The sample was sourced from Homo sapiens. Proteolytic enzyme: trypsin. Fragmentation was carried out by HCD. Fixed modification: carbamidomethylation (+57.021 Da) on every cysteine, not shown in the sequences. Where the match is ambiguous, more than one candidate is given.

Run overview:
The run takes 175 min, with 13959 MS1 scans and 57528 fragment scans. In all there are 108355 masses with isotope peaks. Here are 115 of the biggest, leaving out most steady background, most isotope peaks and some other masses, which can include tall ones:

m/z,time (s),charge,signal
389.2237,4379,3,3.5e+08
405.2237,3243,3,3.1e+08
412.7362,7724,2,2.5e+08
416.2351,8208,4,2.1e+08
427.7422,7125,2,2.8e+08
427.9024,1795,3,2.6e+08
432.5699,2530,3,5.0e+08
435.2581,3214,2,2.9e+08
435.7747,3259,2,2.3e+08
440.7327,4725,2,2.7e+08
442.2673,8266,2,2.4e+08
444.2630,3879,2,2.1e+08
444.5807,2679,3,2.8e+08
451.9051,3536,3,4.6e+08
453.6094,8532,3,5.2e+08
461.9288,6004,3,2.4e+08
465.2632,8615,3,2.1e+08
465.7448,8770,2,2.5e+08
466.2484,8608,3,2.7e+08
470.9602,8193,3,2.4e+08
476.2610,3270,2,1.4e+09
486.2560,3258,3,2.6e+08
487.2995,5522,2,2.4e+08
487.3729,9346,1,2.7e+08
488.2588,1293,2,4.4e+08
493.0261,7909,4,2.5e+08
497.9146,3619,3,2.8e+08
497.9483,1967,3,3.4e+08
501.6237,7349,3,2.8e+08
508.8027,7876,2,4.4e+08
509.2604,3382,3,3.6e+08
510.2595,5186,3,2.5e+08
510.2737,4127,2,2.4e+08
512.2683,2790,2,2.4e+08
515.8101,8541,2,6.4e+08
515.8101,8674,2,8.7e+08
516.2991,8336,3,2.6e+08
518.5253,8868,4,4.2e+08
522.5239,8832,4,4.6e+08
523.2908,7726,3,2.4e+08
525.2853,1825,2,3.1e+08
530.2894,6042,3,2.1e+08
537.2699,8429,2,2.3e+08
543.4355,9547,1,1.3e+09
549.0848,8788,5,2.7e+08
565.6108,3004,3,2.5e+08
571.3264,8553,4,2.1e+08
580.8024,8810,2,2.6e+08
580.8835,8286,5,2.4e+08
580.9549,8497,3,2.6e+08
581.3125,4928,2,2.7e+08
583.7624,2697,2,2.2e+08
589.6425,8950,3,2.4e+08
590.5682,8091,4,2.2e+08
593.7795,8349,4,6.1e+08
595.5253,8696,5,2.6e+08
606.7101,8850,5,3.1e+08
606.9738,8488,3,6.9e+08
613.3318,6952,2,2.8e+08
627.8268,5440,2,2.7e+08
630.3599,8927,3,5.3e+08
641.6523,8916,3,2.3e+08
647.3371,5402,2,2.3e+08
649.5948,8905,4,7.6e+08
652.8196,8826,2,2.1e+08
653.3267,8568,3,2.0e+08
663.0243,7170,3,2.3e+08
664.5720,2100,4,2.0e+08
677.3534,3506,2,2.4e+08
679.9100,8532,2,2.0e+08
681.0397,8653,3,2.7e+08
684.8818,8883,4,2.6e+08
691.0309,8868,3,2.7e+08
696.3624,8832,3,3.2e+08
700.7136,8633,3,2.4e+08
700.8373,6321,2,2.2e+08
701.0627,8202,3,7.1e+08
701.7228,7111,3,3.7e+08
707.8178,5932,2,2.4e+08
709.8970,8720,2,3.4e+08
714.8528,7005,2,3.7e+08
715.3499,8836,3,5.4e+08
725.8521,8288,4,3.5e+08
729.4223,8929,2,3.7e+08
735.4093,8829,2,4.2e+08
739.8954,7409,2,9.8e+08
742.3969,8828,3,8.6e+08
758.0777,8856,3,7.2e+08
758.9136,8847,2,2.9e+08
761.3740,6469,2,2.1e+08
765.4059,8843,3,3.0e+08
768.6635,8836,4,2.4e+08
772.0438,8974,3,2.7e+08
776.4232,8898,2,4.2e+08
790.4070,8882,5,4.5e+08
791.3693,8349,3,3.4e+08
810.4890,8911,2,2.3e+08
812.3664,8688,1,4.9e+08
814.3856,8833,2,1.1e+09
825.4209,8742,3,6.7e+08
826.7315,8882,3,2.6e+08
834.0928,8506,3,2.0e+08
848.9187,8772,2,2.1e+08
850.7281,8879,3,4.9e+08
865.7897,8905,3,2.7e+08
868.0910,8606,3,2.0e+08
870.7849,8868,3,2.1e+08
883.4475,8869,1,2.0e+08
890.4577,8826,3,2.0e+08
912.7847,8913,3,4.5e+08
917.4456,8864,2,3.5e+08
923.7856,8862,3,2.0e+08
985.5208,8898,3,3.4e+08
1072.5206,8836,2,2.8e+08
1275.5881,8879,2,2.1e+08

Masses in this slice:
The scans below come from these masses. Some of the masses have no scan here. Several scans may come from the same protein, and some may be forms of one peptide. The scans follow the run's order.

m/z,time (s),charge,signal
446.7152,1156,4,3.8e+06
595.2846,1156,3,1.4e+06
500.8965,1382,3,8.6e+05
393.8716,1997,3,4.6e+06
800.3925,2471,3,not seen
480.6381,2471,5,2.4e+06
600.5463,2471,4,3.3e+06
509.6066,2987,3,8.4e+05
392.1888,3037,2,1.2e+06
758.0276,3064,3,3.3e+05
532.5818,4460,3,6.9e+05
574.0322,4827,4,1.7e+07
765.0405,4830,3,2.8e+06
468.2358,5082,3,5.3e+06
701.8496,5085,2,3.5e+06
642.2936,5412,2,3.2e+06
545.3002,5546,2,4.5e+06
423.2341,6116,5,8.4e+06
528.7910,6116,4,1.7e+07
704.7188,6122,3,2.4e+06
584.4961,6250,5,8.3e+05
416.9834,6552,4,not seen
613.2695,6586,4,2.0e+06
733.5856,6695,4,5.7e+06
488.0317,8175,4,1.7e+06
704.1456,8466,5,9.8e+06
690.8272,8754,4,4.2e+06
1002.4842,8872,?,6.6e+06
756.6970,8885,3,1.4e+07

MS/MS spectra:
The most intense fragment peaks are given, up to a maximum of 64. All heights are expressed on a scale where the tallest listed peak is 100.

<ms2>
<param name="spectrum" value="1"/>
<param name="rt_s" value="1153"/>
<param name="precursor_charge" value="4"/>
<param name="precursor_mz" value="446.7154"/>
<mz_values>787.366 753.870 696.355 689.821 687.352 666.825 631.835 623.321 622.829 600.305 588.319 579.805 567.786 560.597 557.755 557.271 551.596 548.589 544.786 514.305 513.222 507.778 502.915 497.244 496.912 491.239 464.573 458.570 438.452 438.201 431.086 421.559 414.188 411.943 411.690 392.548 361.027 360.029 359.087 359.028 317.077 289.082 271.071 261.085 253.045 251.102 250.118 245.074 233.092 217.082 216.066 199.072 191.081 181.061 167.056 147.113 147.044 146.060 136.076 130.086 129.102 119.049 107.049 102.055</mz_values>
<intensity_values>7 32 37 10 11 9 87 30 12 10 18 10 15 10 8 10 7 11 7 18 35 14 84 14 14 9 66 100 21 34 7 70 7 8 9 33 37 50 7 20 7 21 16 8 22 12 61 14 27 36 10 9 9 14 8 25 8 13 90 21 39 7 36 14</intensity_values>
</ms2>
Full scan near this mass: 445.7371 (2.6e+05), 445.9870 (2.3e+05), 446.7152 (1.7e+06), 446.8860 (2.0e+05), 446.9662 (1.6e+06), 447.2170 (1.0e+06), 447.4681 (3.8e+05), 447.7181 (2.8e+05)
First choice: NYDESGSPRRTTCLK [fairly confident]
From: COP9 signalosome complex subunit 2 (COPS2, P61201)
Peak annotations: y1+ 147.113 | y10++ 588.319 | y10+++ 392.548 | y11++ 631.835 | y11+++ 421.559 | y12++ 696.355 | y12+++ 464.573 | y13++ 753.870 | y13+++ 502.915 | y14+++ 557.271 | y1-H2O+ 129.102 | y1-NH3+ 130.086 | y8-NH3++ 507.778 | y10-NH3++ 579.805 | y11-H2O++ 622.829 | y11-NH3++ 623.321 | y12-H2O++ 687.352 | b2-NH3+ 261.085 | a2+ 250.118 | ES-H2O internal 199.072 | ES internal 217.082 | DE internal 245.074 | E immonium 102.055 | Y immonium 136.076

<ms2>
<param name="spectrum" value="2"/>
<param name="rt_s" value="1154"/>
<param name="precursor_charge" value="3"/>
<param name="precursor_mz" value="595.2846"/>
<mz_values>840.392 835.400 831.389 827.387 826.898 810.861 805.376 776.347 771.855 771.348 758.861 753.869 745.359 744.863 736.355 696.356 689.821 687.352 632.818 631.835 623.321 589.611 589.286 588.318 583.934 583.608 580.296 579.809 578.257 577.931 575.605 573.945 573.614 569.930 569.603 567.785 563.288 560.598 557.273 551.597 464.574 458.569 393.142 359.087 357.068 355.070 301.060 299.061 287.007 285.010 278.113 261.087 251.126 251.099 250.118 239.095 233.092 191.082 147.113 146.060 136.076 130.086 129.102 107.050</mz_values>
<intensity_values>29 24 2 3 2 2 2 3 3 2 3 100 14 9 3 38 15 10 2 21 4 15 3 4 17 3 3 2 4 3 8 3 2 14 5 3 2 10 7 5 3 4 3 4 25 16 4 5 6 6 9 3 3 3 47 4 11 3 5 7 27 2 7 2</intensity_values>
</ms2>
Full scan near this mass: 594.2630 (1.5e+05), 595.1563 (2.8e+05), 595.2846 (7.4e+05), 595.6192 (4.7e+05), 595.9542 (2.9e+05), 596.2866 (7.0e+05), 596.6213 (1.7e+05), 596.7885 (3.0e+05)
Same neutral mass as scan 1, at another charge and at about the same time. Shared peaks include scan 1's y1+, y10++, y11++, y12++, y12+++, y13++ and y14+++.
First choice: NYDESGSPRRTTCLK [fairly confident]
From: COP9 signalosome complex subunit 2 (COPS2, P61201)
Peak annotations: y1+ 147.113 | y10++ 588.318 | y11++ 631.835 | y12++ 696.356 | y12+++ 464.574 | y13++ 753.869 | y14++ 835.400 | y14+++ 557.273 | b2+ 278.113 | b3+ 393.142 | y1-H2O+ 129.102 | y1-NH3+ 130.086 | y10-NH3++ 579.809 | y11-NH3++ 623.321 | y12-H2O++ 687.352 | y13-H2O++ 744.863 | y13-NH3++ 745.359 | b2-NH3+ 261.087 | b14-NH3++ 810.861 | a2+ 250.118 | precursor-H2O+++ 589.286 | precursor-NH3+++ 589.611 | Y immonium 136.076

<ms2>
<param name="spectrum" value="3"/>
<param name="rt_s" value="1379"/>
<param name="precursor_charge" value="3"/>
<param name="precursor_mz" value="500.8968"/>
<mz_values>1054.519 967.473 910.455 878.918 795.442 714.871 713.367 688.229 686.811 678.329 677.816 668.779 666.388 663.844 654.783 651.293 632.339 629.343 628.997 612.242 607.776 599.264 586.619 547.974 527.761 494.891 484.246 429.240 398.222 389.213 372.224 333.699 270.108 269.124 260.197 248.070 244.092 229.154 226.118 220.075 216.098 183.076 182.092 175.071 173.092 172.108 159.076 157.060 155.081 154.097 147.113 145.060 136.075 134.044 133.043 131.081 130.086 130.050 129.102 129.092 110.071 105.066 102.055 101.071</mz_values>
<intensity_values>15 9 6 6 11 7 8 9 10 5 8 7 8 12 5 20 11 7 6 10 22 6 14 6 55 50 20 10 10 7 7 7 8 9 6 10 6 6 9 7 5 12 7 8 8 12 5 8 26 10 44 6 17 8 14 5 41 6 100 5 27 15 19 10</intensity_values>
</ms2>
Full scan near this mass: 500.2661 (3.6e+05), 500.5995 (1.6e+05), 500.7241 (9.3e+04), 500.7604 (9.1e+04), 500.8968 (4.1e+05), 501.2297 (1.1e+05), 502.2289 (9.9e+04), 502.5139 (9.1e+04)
First choice: QASCSGDEYRSLK [confident]
From: Phosphoacetylglucosamine mutase (PGM3, O95394)
Peak annotations: y1+ 147.113 | y2+ 260.197 | y5+ 666.388 | y5++ 333.699 | y6+ 795.442 | y6++ 398.222 | y7+ 910.455 | y8++ 484.246 | y9+ 1054.519 | y9++ 527.761 | y10++ 607.776 | y11++ 651.293 | y12++ 686.811 | y1-H2O+ 129.102 | y1-NH3+ 130.086 | y6-H2O++ 389.213 | y10-NH3++ 599.264 | b2-H2O+ 182.092 | b2-NH3+ 183.076 | b3-H2O+ 269.124 | b3-NH3+ 270.108 | b7-H2O+ 688.229 | b11-H2O++ 612.242 | b12-H2O++ 668.779 | a1+ 101.071 | a2+ 172.108 | precursor-H2O+++ 494.891 | AS-CO internal 131.081 | SG internal 145.060 | AS internal 159.076 | SC-CO internal 220.075 | SC internal 248.070 | E immonium 102.055 | C(cam) immonium 133.043 | Y immonium 136.075

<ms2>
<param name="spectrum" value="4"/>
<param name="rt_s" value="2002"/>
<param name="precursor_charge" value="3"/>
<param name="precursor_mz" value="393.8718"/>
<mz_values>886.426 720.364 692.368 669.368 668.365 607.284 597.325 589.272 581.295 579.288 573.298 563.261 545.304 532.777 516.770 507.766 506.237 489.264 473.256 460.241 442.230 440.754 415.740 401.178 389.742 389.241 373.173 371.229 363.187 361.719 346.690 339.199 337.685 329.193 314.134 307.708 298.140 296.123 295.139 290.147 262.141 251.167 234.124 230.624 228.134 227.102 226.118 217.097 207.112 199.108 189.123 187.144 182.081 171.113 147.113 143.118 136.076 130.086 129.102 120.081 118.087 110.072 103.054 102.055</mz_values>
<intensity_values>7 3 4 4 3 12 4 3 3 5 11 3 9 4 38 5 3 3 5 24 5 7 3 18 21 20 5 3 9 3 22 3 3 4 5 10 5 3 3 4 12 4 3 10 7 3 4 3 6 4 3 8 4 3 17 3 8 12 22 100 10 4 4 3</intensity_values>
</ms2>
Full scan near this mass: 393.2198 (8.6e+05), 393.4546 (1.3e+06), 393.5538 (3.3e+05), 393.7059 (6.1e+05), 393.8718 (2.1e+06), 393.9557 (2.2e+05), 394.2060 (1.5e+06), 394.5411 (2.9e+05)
First choice: FSDRTIPTDK [confident]
From: Sterol carrier protein 2 (SCP2, P22307)
Peak annotations: y1+ 147.113 | y2+ 262.141 | y3+ 363.187 | y4+ 460.241 | y4++ 230.624 | y7++ 415.740 | y8++ 473.256 | y9++ 516.770 | b4+ 506.237 | b5+ 607.284 | b6+ 720.364 | y1-H2O+ 129.102 | y1-NH3+ 130.086 | y4-H2O+ 442.230 | y9-H2O++ 507.766 | b2-H2O+ 217.097 | b5-H2O+ 589.272 | b5-H2O++ 295.139 | a2+ 207.112 | a5+ 579.288 | a6+ 692.368 | PT-CO internal 171.113 | PT internal 199.108 | PTD-H2O internal 296.123 | PTD internal 314.134 | F immonium 120.081

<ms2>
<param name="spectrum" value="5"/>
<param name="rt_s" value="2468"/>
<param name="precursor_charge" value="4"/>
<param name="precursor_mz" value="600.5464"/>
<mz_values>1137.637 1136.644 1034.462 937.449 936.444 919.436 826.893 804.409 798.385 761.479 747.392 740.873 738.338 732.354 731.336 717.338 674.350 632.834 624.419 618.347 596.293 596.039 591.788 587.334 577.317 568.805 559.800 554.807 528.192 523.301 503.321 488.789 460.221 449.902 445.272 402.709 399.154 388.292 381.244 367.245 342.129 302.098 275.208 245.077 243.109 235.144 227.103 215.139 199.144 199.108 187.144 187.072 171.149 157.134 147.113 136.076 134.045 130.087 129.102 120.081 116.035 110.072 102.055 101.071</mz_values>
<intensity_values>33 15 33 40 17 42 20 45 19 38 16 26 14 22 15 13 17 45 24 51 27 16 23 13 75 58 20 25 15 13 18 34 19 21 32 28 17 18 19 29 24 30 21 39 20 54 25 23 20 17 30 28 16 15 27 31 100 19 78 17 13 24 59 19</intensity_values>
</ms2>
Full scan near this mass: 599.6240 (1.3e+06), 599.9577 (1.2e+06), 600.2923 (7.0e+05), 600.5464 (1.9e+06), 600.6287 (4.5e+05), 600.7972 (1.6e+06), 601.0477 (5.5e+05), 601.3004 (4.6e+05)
First choice: ILRQLHQSCQTDDGEDDLKK [confident]
From: COP9 signalosome complex subunit 2 (COPS2, P61201)
Peak annotations: y1+ 147.113 | y2+ 275.208 | y3+ 388.292 | y4+ 503.321 | y5+ 618.347 | y6+ 747.392 | y7+ 804.409 | y7++ 402.709 | y8+ 919.436 | y8++ 460.221 | y9+ 1034.462 | b5+ 624.419 | b6+ 761.479 | b6++ 381.244 | b7++ 445.272 | b8++ 488.789 | b9++ 568.805 | b10++ 632.834 | b12++ 740.873 | b13++ 798.385 | b14++ 826.893 | y1-H2O+ 129.102 | y1-NH3+ 130.087 | b9-H2O++ 559.800 | b11-H2O++ 674.350 | b12-NH3++ 732.354 | precursor-H2O++++ 596.039 | precursor-NH3++++ 596.293 | GE internal 187.072 | ED internal 245.077 | DGE internal 302.098 | Q immonium 101.071 | E immonium 102.055 | H immonium 110.072

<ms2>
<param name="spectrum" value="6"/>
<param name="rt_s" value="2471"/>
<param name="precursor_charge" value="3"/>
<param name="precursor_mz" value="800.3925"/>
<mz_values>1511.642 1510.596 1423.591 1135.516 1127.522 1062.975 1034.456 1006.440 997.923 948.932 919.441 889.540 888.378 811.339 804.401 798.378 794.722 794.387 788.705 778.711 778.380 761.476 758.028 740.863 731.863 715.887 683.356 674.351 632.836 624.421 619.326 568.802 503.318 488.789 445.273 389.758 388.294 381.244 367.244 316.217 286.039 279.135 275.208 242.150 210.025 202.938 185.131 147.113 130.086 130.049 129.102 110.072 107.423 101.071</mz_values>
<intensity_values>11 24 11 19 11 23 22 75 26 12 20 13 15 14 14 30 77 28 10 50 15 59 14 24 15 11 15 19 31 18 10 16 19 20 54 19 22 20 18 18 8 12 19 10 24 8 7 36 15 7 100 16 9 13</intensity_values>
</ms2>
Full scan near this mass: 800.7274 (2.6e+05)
Same neutral mass as scan 5, in a different charge state and at about the same time. The peaks in common include that scan's b13++, y1+, y2+, y3+, y4+, y7+, y8+ and y9+.
First choice: ILRQLHQSCQTDDGEDDLKK [confident]
From: COP9 signalosome complex subunit 2 (COPS2, P61201)
Peak annotations: y1+ 147.113 | y2+ 275.208 | y3+ 388.294 | y4+ 503.318 | y7+ 804.401 | y8+ 919.441 | y9+ 1034.456 | y10+ 1135.516 | y12+ 1423.591 | y15++ 888.378 | b5+ 624.421 | b6+ 761.476 | b6++ 381.244 | b7+ 889.540 | b7++ 445.273 | b8++ 488.789 | b9++ 568.802 | b10++ 632.836 | b11++ 683.356 | b12++ 740.863 | b13++ 798.378 | b16++ 948.932 | b17++ 1006.440 | b18++ 1062.975 | y1-H2O+ 129.102 | y1-NH3+ 130.086 | y14-NH3++ 811.339 | b11-H2O++ 674.351 | b12-H2O++ 731.863 | b17-NH3++ 997.923 | precursor-H2O+++ 794.387 | precursor-NH3+++ 794.722 | QL internal 242.150 | Q immonium 101.071 | H immonium 110.072

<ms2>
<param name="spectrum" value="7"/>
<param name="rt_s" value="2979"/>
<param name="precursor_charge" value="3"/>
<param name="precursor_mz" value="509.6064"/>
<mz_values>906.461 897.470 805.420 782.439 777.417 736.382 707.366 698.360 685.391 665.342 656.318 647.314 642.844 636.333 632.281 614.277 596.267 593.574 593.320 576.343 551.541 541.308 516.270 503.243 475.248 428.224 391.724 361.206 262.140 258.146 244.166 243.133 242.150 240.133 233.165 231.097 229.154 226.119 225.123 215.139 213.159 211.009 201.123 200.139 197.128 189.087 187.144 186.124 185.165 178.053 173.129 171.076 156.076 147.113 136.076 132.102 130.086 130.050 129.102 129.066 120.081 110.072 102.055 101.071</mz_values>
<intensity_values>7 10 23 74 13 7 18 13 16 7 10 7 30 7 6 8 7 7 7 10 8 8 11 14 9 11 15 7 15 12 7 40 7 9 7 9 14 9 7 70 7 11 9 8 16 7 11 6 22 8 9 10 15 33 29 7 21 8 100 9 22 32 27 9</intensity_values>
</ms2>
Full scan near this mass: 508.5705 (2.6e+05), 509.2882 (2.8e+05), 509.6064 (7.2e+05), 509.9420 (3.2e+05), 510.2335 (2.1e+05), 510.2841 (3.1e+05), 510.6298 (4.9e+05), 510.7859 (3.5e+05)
First choice: IETSAKDPPLNVDK [confident]
From: Ras-related protein M-Ras (MRAS, O14807)
Peak annotations: y1+ 147.113 | y2+ 262.140 | y3+ 361.206 | y4+ 475.248 | y6+ 685.391 | y7+ 782.439 | y7++ 391.724 | y8+ 897.470 | y12++ 642.844 | y13++ 707.366 | b2+ 243.133 | y1-H2O+ 129.102 | y1-NH3+ 130.086 | y13-H2O++ 698.360 | b2-H2O+ 225.123 | a2+ 215.139 | PPLNVD internal 636.333 | E immonium 102.055

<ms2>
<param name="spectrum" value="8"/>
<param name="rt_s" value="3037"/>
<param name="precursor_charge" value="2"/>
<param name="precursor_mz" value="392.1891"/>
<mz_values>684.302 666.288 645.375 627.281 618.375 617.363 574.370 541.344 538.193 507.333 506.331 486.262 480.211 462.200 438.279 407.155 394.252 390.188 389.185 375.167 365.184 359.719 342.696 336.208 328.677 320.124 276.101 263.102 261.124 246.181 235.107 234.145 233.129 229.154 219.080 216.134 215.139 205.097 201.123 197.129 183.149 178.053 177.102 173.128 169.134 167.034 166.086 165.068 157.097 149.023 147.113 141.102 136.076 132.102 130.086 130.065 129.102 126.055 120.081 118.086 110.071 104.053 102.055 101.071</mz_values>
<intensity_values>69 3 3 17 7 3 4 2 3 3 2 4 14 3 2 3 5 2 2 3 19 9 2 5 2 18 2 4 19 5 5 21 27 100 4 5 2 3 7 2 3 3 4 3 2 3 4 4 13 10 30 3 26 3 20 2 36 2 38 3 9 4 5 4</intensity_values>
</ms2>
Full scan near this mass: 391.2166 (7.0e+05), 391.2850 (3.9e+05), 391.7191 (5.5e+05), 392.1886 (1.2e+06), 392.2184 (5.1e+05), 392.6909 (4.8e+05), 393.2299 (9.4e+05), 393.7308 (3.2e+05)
First choice: VGFDMSK [confident]
From: Sterol carrier protein 2 (SCP2, P22307)
Peak annotations: y1+ 147.113 | y2+ 234.145 | y3+ 365.184 | y4+ 480.211 | y5+ 627.281 | y6+ 684.302 | b2+ 157.097 | y1-NH3+ 130.086 | y2-H2O+ 216.134 | y4-H2O+ 462.200 | y6-H2O+ 666.288 | a2+ 129.102 | GF-CO internal 177.102 | GF internal 205.097 | MS internal 219.080 | FD-CO internal 235.107 | FD internal 263.102 | GFD internal 320.124 | M immonium 104.053 | F immonium 120.081

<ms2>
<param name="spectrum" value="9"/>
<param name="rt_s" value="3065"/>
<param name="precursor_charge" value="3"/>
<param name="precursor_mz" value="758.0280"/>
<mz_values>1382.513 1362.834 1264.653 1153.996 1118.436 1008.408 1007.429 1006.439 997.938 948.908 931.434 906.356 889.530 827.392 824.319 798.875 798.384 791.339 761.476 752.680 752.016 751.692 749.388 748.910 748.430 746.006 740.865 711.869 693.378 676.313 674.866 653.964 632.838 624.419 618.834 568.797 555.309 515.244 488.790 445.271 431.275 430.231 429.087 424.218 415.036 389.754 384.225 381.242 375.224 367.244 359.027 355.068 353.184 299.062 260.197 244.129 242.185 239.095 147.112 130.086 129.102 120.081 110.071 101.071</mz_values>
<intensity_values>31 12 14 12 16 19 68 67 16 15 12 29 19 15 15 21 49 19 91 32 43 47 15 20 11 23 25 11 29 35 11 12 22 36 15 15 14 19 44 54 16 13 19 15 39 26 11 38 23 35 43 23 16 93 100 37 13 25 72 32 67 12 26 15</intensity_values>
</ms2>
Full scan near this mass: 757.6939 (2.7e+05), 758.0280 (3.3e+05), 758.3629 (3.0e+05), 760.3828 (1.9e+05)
First choice: ILRQLHQSCQTDDGEDDLK selected as M+1 [confident]
From: COP9 signalosome complex subunit 2 (COPS2, P61201)
Peak annotations: y1+ 147.112 | y2+ 260.197 | y3+ 375.224 | y6+ 676.313 | y7+ 791.339 | y8+ 906.356 | y9+ 1007.429 | y12+ 1382.513 | y14++ 824.319 | b5+ 624.419 | b6+ 761.476 | b6++ 381.242 | b7+ 889.530 | b7++ 445.271 | b8++ 488.790 | b9++ 568.797 | b10+ 1264.653 | b10++ 632.838 | b12++ 740.865 | b13++ 798.384 | b17++ 1006.439 | y1-H2O+ 129.102 | y1-NH3+ 130.086 | y2-H2O+ 242.185 | y10-NH3+ 1118.436 | b17-NH3++ 997.938 | precursor-H2O+++ 751.692 | precursor-NH3+++ 752.016 | Q immonium 101.071 | H immonium 110.071

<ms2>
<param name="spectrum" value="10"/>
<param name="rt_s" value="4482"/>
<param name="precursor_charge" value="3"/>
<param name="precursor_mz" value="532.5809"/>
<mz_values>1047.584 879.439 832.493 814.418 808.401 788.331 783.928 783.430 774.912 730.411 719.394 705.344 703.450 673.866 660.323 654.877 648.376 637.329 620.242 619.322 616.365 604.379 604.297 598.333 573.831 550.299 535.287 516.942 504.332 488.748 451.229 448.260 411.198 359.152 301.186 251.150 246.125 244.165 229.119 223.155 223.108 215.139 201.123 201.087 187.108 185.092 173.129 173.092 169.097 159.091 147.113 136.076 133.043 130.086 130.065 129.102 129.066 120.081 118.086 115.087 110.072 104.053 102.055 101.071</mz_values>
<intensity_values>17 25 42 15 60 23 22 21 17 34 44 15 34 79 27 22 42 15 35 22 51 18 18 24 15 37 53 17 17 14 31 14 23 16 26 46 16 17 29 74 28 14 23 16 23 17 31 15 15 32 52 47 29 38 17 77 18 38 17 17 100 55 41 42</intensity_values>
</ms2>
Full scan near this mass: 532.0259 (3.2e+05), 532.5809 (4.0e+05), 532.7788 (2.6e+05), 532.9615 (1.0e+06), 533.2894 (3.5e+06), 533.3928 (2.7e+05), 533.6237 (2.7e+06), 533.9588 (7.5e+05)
First choice: SDRCTPACISFGPK [confident]
From: Heat shock 70 kDa protein 4 (HSPA4, P34932)
Peak annotations: y1+ 147.113 | y2+ 244.165 | y3+ 301.186 | y4+ 448.260 | y5+ 535.287 | y6+ 648.376 | y7+ 808.401 | y8+ 879.439 | y9++ 488.748 | b5+ 620.242 | b6++ 359.152 | b7+ 788.331 | y1-H2O+ 129.102 | y1-NH3+ 130.086 | F immonium 120.081 | C(cam) immonium 133.043

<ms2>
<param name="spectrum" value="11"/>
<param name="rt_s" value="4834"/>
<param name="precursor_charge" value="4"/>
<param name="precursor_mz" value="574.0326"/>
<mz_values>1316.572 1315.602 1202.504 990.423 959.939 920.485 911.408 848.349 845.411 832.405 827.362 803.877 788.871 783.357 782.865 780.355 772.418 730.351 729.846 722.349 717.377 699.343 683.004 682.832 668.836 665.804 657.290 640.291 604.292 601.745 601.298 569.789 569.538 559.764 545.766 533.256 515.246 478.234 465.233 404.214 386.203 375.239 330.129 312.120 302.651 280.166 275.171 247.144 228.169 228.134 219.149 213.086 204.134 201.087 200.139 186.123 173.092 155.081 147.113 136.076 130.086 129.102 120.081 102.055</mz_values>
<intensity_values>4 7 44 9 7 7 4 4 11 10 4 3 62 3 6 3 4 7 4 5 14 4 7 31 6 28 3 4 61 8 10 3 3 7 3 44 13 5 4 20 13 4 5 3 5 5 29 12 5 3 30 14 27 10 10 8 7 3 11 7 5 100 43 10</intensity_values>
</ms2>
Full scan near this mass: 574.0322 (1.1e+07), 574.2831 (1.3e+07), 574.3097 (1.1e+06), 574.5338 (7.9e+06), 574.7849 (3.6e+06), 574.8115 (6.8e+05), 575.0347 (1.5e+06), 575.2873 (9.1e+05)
First choice: FVKPGAENSRDYPDLAEEAGK [confident]
From: Sterol carrier protein 2 (SCP2, P22307)
Peak annotations: y1+ 147.113 | y2+ 204.134 | y3+ 275.171 | y4+ 404.214 | y5+ 533.256 | y6+ 604.292 | y6++ 302.651 | y7+ 717.377 | y8+ 832.405 | y9++ 465.233 | y14++ 782.865 | y17++ 911.408 | y18++ 959.939 | y18+++ 640.291 | b2+ 247.144 | b3+ 375.239 | b11++ 601.298 | b12++ 682.832 | b14++ 788.871 | b15++ 845.411 | y1-H2O+ 129.102 | y1-NH3+ 130.086 | y2-H2O+ 186.123 | y4-H2O+ 386.203 | y5-H2O+ 515.246 | b4-NH3++ 228.134 | b13-H2O++ 722.349 | b14-NH3++ 780.355 | a2+ 219.149 | PG internal 155.081 | AE-CO internal 173.092 | AE internal 201.087 | PD internal 213.086 | VK internal 228.169 | AEE-H2O internal 312.120 | AEE internal 330.129 | E immonium 102.055 | F immonium 120.081 | Y immonium 136.076

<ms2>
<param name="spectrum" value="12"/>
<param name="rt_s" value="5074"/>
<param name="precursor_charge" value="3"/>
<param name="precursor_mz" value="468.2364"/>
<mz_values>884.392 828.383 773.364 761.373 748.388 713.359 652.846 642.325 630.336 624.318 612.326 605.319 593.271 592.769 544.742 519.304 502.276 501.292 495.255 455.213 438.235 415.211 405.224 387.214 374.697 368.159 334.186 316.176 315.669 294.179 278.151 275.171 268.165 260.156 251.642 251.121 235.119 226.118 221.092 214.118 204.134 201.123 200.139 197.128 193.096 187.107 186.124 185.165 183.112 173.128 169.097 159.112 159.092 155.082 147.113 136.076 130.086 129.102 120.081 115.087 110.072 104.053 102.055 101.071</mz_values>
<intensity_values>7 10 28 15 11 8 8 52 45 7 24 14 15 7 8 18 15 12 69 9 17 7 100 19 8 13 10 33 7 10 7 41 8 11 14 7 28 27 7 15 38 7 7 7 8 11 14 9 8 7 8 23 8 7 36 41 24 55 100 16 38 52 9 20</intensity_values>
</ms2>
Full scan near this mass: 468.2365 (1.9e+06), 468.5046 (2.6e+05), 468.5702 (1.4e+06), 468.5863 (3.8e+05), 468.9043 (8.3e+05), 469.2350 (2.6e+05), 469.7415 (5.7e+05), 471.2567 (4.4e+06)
First choice: HPVAPQMFGYAGK [confident]
From: Sterol carrier protein 2 (SCP2, P22307)
Peak annotations: y1+ 147.113 | y2+ 204.134 | y3+ 275.171 | y4+ 438.235 | y5+ 495.255 | y6+ 642.325 | y7+ 773.364 | b2+ 235.119 | b3+ 334.186 | b4+ 405.224 | b5+ 502.276 | b5++ 251.642 | b6+ 630.336 | b6++ 315.669 | b7+ 761.373 | y1-H2O+ 129.102 | y1-NH3+ 130.086 | y2-H2O+ 186.124 | y2-NH3+ 187.107 | y8-NH3+ 884.392 | b3-H2O+ 316.176 | b4-H2O+ 387.214 | b6-H2O+ 612.326 | AP internal 169.097 | GY-CO internal 193.096 | PV internal 197.128 | GY internal 221.092 | PQ internal 226.118 | PVA internal 268.165 | FGY internal 368.159 | PVAPQM internal 624.318 | Q immonium 101.071 | M immonium 104.053 | H immonium 110.072 | F immonium 120.081 | Y immonium 136.076

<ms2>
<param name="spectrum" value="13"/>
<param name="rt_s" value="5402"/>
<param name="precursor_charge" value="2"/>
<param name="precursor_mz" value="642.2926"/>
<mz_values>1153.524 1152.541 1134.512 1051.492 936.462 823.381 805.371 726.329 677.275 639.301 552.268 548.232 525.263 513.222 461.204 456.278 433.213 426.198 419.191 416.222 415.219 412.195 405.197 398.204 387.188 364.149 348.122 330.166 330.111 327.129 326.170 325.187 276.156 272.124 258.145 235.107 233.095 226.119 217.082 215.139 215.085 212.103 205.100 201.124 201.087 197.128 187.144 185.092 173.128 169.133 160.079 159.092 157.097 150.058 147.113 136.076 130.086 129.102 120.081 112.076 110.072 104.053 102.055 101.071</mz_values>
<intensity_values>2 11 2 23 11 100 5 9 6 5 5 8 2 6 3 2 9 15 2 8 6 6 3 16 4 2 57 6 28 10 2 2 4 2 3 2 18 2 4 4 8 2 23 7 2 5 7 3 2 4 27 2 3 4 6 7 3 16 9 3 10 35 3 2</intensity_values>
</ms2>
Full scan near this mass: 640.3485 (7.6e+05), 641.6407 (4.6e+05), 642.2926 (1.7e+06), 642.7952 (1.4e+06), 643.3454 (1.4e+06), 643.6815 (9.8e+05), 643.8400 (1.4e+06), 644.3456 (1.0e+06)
First choice: MTDLPSSFEEK [confident]
From: Sterol carrier protein 2 (SCP2, P22307)
Peak annotations: y1+ 147.113 | y2+ 276.156 | y3+ 405.197 | y4+ 552.268 | y5+ 639.301 | y6+ 726.329 | y7+ 823.381 | y7++ 412.195 | y8+ 936.462 | y9+ 1051.492 | y10+ 1152.541 | b2+ 233.095 | b3+ 348.122 | b4+ 461.204 | y1-H2O+ 129.102 | y1-NH3+ 130.086 | y2-H2O+ 258.145 | y3-H2O+ 387.188 | y7-H2O+ 805.371 | b2-H2O+ 215.085 | b3-H2O+ 330.111 | a2+ 205.100 | a4+ 433.213 | PS-CO internal 157.097 | PS internal 185.092 | TD internal 217.082 | SF internal 235.107 | PSS internal 272.124 | DLP internal 326.170 | TDL internal 330.166 | SFE internal 364.149 | PSSF internal 419.191 | PSSFE internal 548.232 | PSSFEE internal 677.275 | E immonium 102.055 | M immonium 104.053 | F immonium 120.081

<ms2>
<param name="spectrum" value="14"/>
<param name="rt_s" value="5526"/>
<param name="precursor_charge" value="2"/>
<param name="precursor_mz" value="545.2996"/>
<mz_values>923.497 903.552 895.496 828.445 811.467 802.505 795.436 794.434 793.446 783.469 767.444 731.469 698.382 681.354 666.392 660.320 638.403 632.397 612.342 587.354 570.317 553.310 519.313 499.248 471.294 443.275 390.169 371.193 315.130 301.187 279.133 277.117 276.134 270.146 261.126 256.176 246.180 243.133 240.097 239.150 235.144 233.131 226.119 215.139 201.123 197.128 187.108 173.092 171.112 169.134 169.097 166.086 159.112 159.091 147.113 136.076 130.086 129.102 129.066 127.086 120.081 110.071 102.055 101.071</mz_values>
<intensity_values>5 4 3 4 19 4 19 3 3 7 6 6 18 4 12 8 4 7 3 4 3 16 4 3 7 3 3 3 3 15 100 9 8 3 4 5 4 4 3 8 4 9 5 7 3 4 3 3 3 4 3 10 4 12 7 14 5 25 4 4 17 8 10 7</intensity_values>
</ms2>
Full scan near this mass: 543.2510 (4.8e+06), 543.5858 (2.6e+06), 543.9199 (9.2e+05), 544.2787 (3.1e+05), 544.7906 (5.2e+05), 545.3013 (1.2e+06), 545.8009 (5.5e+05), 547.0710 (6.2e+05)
First choice: KALADAQIPY [tentative]
From: Sterol carrier protein 2 (SCP2, P22307), if the peptide is right
Peak annotations: y2+ 279.133 | b6+ 570.317 | b7+ 698.382 | b8+ 811.467 | b7-NH3+ 681.354 | b8-H2O+ 793.446 | b8-NH3+ 794.434 | a8+ 783.469 | DAQ internal 315.130 | ALAD internal 371.193 | Q immonium 101.071 | Y immonium 136.076

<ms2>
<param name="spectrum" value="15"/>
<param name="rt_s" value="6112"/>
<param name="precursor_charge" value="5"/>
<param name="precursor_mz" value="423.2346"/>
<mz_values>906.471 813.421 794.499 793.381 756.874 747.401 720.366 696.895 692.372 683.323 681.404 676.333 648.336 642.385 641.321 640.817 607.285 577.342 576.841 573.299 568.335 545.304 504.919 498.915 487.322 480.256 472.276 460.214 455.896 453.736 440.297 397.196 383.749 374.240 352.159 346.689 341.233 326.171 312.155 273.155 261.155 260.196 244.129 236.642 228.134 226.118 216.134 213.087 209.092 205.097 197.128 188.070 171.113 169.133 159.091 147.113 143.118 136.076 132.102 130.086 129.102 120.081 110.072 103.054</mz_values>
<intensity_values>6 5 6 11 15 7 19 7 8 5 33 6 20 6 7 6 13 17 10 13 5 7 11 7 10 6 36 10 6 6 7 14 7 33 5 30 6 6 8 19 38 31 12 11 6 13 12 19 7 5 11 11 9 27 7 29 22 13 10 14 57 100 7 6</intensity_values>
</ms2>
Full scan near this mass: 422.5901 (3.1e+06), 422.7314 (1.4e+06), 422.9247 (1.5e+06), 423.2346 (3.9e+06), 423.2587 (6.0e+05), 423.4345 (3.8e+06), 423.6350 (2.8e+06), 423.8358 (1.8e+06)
Relative to scan 4, this peptide measures about 932.54 Da heavier. Shared peaks include that scan's b5+, b6+ and y1+. Shifted by that mass, divided by the ion's charge: scan 4's y4++ to 696.895 (y12++ here).
First choice: FSDRTIPTDKHVDLLINK [fairly confident]
From: Sterol carrier protein 2 (SCP2, P22307)
Peak annotations: y1+ 147.113 | y2+ 261.155 | y3+ 374.240 | y4+ 487.322 | y12++ 696.895 | b5+ 607.285 | b6+ 720.366 | b13++ 756.874 | b13+++ 504.919 | b14++ 813.421 | y1-H2O+ 129.102 | y1-NH3+ 130.086 | y2-NH3+ 244.129 | b11-H2O++ 640.817 | a6+ 692.372 | HVD internal 352.159 | SDRT internal 460.214 | DKHV internal 480.256 | H immonium 110.072 | F immonium 120.081 | b11-H2O++ iso1 641.321
Probable second peptide in the scan: LARVPSGLPDLK [z=3] - y2+ 260.196 | b4+ 440.297 | y4+ 472.276 | y6+ 642.385 | b7+ 681.404

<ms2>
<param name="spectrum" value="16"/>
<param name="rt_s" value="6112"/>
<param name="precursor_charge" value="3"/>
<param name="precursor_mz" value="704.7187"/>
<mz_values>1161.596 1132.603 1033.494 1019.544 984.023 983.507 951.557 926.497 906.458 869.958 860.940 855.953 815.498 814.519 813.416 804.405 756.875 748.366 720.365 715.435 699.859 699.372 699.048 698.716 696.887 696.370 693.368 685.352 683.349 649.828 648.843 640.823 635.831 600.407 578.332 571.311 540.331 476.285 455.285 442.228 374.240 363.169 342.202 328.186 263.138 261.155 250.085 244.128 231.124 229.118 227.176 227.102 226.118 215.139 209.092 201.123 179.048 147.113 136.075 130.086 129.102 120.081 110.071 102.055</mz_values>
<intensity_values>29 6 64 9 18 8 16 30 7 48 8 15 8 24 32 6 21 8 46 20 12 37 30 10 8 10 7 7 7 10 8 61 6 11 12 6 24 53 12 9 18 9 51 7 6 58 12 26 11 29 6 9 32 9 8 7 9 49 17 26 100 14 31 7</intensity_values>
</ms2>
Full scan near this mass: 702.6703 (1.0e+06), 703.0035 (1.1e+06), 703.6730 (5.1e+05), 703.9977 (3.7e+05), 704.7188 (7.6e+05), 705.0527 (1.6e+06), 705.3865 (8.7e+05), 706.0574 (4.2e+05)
The same neutral mass as scan 15, in a different charge state and at about the same time. Recurring here: that scan's b6+, b13++, b14++, y1+, y2+, y3+ and y12++.
First choice: FSDRTIPTDKHVDLLINK [confident]
From: Sterol carrier protein 2 (SCP2, P22307)
Peak annotations: y1+ 147.113 | y2+ 261.155 | y3+ 374.240 | y5+ 600.407 | y6+ 715.435 | y8+ 951.557 | y8++ 476.285 | y9++ 540.331 | y12++ 696.887 | b6+ 720.365 | b9+ 1033.494 | b10+ 1161.596 | b11++ 649.828 | b13++ 756.875 | b14++ 813.416 | b15++ 869.958 | b16++ 926.497 | y1-H2O+ 129.102 | y1-NH3+ 130.086 | y2-NH3+ 244.128 | b11-H2O++ 640.823 | b13-NH3++ 748.366 | b14-H2O++ 804.405 | precursor-H2O+++ 698.716 | precursor-NH3+++ 699.048 | DL-CO internal 201.123 | TI internal 215.139 | LL internal 227.176 | DL internal 229.118 | VDL internal 328.186 | DLL internal 342.202 | PTDK internal 442.228 | DLLI internal 455.285 | H immonium 110.071 | F immonium 120.081

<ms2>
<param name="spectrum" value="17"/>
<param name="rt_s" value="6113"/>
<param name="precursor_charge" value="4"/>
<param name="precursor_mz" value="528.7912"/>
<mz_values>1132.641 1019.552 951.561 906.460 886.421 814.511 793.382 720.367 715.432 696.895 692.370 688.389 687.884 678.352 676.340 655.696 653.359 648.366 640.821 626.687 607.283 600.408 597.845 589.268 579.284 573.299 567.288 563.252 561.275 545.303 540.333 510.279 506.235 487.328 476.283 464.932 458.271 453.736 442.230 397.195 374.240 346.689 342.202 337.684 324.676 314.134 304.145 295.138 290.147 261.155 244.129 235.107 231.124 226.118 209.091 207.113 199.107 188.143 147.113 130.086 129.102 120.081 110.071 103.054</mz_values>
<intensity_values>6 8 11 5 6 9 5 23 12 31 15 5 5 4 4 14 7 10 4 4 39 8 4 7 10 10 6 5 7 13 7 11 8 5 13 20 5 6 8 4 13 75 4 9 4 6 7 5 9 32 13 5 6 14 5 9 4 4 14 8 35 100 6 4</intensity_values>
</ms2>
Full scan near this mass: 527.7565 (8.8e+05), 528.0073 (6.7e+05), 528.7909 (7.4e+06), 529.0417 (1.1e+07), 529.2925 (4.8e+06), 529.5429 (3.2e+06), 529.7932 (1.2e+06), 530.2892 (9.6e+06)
The same neutral mass as scan 15, in a different charge state and at about the same time. Shared peaks include that scan's b5+, b6+, y1+, y2+, y3+, y4+ and y12++.
First choice: FSDRTIPTDKHVDLLINK [confident]
From: Sterol carrier protein 2 (SCP2, P22307)
Peak annotations: y1+ 147.113 | y2+ 261.155 | y3+ 374.240 | y4+ 487.328 | y5+ 600.408 | y6+ 715.432 | y8+ 951.561 | y8++ 476.283 | y9++ 540.333 | y10++ 597.845 | y11++ 648.366 | y12++ 696.895 | y12+++ 464.932 | y16+++ 626.687 | y17+++ 655.696 | b2+ 235.107 | b4+ 506.235 | b5+ 607.283 | b5++ 304.145 | b6+ 720.367 | y1-H2O+ 129.102 | y1-NH3+ 130.086 | y2-NH3+ 244.129 | y12-H2O++ 687.884 | b5-H2O+ 589.268 | b5-H2O++ 295.138 | b11-H2O++ 640.821 | a2+ 207.113 | a5+ 579.284 | a6+ 692.370 | PT internal 199.107 | PTD internal 314.134 | DLL internal 342.202 | PTDK internal 442.230 | PTDKHV internal 678.352 | H immonium 110.071 | F immonium 120.081 | y12-H2O++ iso1 688.389

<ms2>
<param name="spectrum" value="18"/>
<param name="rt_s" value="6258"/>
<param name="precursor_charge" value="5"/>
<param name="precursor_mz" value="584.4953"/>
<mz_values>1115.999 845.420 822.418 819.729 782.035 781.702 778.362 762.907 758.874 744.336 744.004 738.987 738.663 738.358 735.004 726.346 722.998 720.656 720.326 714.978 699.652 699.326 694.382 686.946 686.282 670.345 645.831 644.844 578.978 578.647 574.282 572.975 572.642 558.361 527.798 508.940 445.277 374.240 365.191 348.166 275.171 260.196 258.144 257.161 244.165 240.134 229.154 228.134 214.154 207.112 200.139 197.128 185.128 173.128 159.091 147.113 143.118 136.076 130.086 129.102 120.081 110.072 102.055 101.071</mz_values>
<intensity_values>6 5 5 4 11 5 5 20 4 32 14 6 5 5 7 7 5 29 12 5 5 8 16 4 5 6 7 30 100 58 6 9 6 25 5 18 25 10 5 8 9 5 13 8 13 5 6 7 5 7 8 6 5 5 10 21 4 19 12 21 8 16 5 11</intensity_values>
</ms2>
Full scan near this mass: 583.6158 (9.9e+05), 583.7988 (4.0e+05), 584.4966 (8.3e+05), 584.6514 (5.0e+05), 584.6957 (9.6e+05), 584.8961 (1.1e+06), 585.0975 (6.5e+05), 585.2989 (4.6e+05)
First choice: QLVM[Oxidation]NHMHHEDQQVRYNALLAVQK [doubtful] / QLVMNHM[Oxidation]HHEDQQVRYNALLAVQK [doubtful]
The doubt is over which residue is modified.
From: V-type proton ATPase subunit H (ATP6V1H, Q9UI12), if the peptide is right
Peak annotations, assuming the first: y1+ 147.113 | y2+ 275.171 | y3+ 374.240 | y4+ 445.277 | y5+ 558.361 | y1-H2O+ 129.102 | y1-NH3+ 130.086 | y2-H2O+ 257.161 | y2-NH3+ 258.144 | b11-NH3++ 686.282 | b18-NH3++ 1115.999 | a1+ 101.071 | a2+ 214.154 | E immonium 102.055 | H immonium 110.072 | Y immonium 136.076

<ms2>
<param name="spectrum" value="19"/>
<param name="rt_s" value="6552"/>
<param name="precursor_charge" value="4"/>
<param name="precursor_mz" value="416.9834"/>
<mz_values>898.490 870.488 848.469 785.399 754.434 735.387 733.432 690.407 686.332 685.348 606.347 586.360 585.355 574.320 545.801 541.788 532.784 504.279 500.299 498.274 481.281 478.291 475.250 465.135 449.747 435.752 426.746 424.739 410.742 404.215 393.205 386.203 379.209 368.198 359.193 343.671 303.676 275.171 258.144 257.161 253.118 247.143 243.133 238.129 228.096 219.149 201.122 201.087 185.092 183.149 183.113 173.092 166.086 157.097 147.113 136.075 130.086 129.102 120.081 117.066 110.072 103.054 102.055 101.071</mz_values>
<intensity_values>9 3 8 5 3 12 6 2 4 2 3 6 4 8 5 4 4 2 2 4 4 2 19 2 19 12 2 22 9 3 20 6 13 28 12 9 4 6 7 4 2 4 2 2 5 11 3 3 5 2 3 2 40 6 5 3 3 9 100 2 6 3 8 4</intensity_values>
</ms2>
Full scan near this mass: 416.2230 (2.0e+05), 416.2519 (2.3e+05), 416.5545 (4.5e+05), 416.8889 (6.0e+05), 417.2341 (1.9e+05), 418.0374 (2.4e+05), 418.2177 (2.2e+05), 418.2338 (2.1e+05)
First choice: ARHLQELLEVAEQK selected as M+1 [confident]
From: Liprin-alpha-4 (PPFIA4, O75335)
Peak annotations: y1+ 147.113 | y2+ 275.171 | y3+ 404.215 | y4+ 475.250 | y4++ 238.129 | y5+ 574.320 | b4+ 478.291 | b5+ 606.347 | b5++ 303.676 | b6+ 735.387 | b6++ 368.198 | b7+ 848.469 | b7++ 424.739 | b8++ 481.281 | b9++ 545.801 | y1-H2O+ 129.102 | y1-NH3+ 130.086 | y2-H2O+ 257.161 | y2-NH3+ 258.144 | y3-H2O+ 386.203 | y6-H2O+ 685.348 | y6-NH3+ 686.332 | y6-NH3++ 343.671 | b6-H2O++ 359.193 | HLQ internal 379.209 | Q immonium 101.071 | E immonium 102.055 | H immonium 110.072

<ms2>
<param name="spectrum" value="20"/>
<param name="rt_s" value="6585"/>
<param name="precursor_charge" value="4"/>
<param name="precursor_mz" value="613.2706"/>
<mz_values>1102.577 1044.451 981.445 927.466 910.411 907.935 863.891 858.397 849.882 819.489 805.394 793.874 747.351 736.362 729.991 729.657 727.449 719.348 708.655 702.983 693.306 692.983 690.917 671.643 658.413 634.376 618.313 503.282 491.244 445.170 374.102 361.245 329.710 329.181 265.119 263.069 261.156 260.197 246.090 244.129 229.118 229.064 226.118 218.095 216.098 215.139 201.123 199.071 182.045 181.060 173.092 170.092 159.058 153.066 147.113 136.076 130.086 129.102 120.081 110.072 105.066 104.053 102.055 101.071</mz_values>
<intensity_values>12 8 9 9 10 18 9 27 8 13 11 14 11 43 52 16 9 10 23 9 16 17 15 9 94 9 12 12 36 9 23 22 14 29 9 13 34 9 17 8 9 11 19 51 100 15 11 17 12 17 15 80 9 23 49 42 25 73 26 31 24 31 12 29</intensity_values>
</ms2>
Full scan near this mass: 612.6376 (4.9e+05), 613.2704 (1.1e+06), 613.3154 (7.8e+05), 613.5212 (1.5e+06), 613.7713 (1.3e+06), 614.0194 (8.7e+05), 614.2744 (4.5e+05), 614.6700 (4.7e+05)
First choice: NMQDM[Oxidation]VEDYRNKYEDEINK [confident]
From: Keratin, type II cytoskeletal 1 (KRT1, P04264) (or a close relative), a common contaminant
Peak annotations: y1+ 147.113 | y2+ 261.156 | y4+ 503.282 | y5+ 618.313 | y6+ 747.351 | y7+ 910.411 | y11++ 736.362 | y11+++ 491.244 | y12++ 793.874 | y13++ 858.397 | y14++ 907.935 | y15++ 981.445 | y16+++ 692.983 | b2+ 246.090 | y1-H2O+ 129.102 | y1-NH3+ 130.086 | y2-NH3+ 244.129 | y13-NH3++ 849.882 | b2-NH3+ 229.064 | a2+ 218.095 | Q immonium 101.071 | E immonium 102.055 | M immonium 104.053 | Y immonium 136.076

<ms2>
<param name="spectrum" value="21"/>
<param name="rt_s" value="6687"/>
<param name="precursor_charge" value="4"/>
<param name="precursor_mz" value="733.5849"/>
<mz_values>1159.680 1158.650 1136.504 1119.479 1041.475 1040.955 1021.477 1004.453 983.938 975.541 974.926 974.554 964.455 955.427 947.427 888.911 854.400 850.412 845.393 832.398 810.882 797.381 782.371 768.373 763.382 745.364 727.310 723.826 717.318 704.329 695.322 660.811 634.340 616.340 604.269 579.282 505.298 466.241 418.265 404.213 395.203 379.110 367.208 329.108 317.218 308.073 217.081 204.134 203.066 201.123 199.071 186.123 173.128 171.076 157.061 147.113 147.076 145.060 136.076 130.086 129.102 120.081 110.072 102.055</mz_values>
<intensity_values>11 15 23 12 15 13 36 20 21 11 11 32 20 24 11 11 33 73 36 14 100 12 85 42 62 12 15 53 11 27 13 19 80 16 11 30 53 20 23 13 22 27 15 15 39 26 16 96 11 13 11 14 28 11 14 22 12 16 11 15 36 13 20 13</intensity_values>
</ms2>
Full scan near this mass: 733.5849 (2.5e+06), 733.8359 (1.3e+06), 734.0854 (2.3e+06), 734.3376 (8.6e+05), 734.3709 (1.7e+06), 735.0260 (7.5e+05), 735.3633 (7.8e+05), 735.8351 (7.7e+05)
First choice: SLGHACIRFDYSGVGSSDGNSEESTLGK selected as M+1 [confident]
From: Palmitoyl-protein thioesterase ABHD10, mitochondrial (ABHD10, Q9NUJ1)
Peak annotations: y1+ 147.113 | y2+ 204.134 | y3+ 317.218 | y4+ 418.265 | y5+ 505.298 | y6+ 634.340 | y7+ 763.382 | y8+ 850.412 | y9+ 964.455 | y10+ 1021.477 | y11+ 1136.504 | b2+ 201.123 | b4+ 395.203 | b5+ 466.241 | b10++ 579.282 | b11++ 660.811 | b12++ 704.329 | b14++ 782.371 | b15++ 810.882 | b16++ 854.400 | b18++ 955.427 | b19++ 983.938 | b20++ 1040.955 | y1-H2O+ 129.102 | y1-NH3+ 130.086 | y2-H2O+ 186.123 | y8-H2O+ 832.398 | y9-NH3+ 947.427 | y10-NH3+ 1004.453 | y11-NH3+ 1119.479 | b12-H2O++ 695.322 | b13-H2O++ 723.826 | b16-H2O++ 845.393 | b17-H2O++ 888.911 | b19-H2O++ 974.926 | a2+ 173.128 | a4+ 367.208 | SG internal 145.060 | SE-H2O internal 199.071 | SD internal 203.066 | SE internal 217.081 | E immonium 102.055 | H immonium 110.072 | F immonium 120.081 | Y immonium 136.076

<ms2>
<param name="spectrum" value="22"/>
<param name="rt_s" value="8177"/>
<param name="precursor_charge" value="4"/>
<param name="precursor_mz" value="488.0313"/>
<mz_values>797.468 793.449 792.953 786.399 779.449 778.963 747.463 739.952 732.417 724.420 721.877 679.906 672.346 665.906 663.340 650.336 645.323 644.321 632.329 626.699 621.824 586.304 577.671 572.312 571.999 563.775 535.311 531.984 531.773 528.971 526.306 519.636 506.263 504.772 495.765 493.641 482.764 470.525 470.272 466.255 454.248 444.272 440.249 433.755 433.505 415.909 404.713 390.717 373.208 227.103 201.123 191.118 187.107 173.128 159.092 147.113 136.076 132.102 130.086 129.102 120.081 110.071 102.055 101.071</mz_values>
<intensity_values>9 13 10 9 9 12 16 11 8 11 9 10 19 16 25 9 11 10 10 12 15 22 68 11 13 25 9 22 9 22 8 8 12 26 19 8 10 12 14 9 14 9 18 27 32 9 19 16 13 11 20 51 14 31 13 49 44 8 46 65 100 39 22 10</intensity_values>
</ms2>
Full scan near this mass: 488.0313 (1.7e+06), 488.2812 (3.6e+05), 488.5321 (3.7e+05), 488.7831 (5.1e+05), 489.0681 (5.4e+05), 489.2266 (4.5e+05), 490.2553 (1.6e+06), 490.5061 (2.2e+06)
First choice: AFHDLVRVIRQQIPEK [fairly confident]
From: Ras-related protein M-Ras (MRAS, O14807)
Peak annotations: y1+ 147.113 | y3+ 373.208 | y3++ 187.107 | y12++ 739.952 | y12+++ 493.641 | y13++ 797.468 | y13+++ 531.984 | y14+++ 577.671 | y14++++ 433.505 | y15+++ 626.699 | y15++++ 470.272 | b9++ 526.306 | b12++ 732.417 | y1-H2O+ 129.102 | y1-NH3+ 130.086 | a2+ 191.118 | Q immonium 101.071 | E immonium 102.055 | H immonium 110.071 | F immonium 120.081 | y14++++ iso1 433.755 | y15++++ iso1 470.525

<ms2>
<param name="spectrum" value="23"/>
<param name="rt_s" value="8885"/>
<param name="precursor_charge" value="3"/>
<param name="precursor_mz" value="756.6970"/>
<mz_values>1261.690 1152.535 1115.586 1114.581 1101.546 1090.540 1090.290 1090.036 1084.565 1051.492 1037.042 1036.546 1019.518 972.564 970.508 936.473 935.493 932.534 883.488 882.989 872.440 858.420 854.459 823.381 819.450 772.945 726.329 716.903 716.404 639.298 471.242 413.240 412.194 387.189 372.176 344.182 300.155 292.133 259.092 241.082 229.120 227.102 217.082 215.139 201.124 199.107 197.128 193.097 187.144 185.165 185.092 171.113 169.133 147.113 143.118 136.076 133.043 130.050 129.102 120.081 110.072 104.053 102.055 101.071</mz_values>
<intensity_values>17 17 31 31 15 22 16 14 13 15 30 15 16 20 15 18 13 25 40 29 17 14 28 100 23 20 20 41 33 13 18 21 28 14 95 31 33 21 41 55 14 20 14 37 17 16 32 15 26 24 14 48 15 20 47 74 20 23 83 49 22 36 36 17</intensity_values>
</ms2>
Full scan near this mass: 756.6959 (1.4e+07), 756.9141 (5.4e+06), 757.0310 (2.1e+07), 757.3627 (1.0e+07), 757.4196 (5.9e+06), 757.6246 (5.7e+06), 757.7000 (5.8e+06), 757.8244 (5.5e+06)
Relative to scan 13, the neutral mass is about 984.50 Da heavier. Shared peaks include that scan's y1+, y5+, y6+, y7+, y7++, y8+, y9+ and y10+.
First choice: AVEILAQEMMTDLPSSFEEK [confident]
From: Sterol carrier protein 2 (SCP2, P22307)
Peak annotations: y1+ 147.113 | y5+ 639.298 | y6+ 726.329 | y7+ 823.381 | y7++ 412.194 | y8+ 936.473 | y9+ 1051.492 | y10+ 1152.535 | b2+ 171.113 | b3+ 300.155 | b4+ 413.240 | b8+ 854.459 | y1-H2O+ 129.102 | y3-H2O+ 387.189 | a2+ 143.118 | Q immonium 101.071 | E immonium 102.055 | M immonium 104.053 | F immonium 120.081

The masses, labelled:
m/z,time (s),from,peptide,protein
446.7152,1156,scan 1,NYDESGSPRRTTCLK,COPS2
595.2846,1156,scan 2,NYDESGSPRRTTCLK,COPS2
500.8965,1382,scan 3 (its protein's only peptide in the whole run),QASCSGDEYRSLK,PGM3 (rests on one peptide)
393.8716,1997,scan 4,FSDRTIPTDK,SCP2
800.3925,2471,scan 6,ILRQLHQSCQTDDGEDDLKK,COPS2
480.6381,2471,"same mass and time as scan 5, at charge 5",ILRQLHQSCQTDDGEDDLKK,COPS2
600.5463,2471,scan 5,ILRQLHQSCQTDDGEDDLKK,COPS2
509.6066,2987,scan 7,IETSAKDPPLNVDK,MRAS
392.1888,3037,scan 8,VGFDMSK,SCP2
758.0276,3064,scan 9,ILRQLHQSCQTDDGEDDLK selected as M+1,COPS2
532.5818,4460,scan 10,SDRCTPACISFGPK,HSPA4
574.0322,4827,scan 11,FVKPGAENSRDYPDLAEEAGK,SCP2
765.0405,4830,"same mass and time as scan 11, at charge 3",FVKPGAENSRDYPDLAEEAGK,SCP2
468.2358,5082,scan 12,HPVAPQMFGYAGK,SCP2
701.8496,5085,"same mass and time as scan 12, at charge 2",HPVAPQMFGYAGK,SCP2
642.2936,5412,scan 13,MTDLPSSFEEK,SCP2
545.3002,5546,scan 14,KALADAQIPY (uncertain),"SCP2, if the peptide is right"
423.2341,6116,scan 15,FSDRTIPTDKHVDLLINK,SCP2
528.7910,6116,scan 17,FSDRTIPTDKHVDLLINK,SCP2
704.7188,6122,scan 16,FSDRTIPTDKHVDLLINK,SCP2
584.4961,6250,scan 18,QLVM[Oxidation]NHMHHEDQQVRYNALLAVQK (only a guess),"ATP6V1H, if the peptide is right"
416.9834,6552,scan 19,ARHLQELLEVAEQK selected as M+1,PPFIA4
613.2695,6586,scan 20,NMQDM[Oxidation]VEDYRNKYEDEINK,"KRT1 (or a close relative), a contaminant"
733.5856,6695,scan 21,SLGHACIRFDYSGVGSSDGNSEESTLGK selected as M+1,ABHD10
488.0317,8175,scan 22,AFHDLVRVIRQQIPEK,MRAS
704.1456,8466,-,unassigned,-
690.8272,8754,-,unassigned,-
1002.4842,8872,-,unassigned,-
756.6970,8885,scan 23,AVEILAQEMMTDLPSSFEEK,SCP2

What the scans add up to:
- Scans 1, 2, 5, 6 and 9: 3 peptides of COP9 signalosome complex subunit 2 (COPS2, P61201). These scans cover residues 171-190 and 264-278 of its 443 residues.
- Scans 4, 8, 11, 12, 13, 15, 16, 17 and 23: 7 peptides of Sterol carrier protein 2 (SCP2, P22307). These scans cover residues 24-44, 133-150, 156-168, 251-270 and 276-282 of its 547 residues. Scan 14 may belong here too.
- Scans 7 and 22: 2 peptides of Ras-related protein M-Ras (MRAS, O14807). These scans cover residues 153-182 of its 208 residues.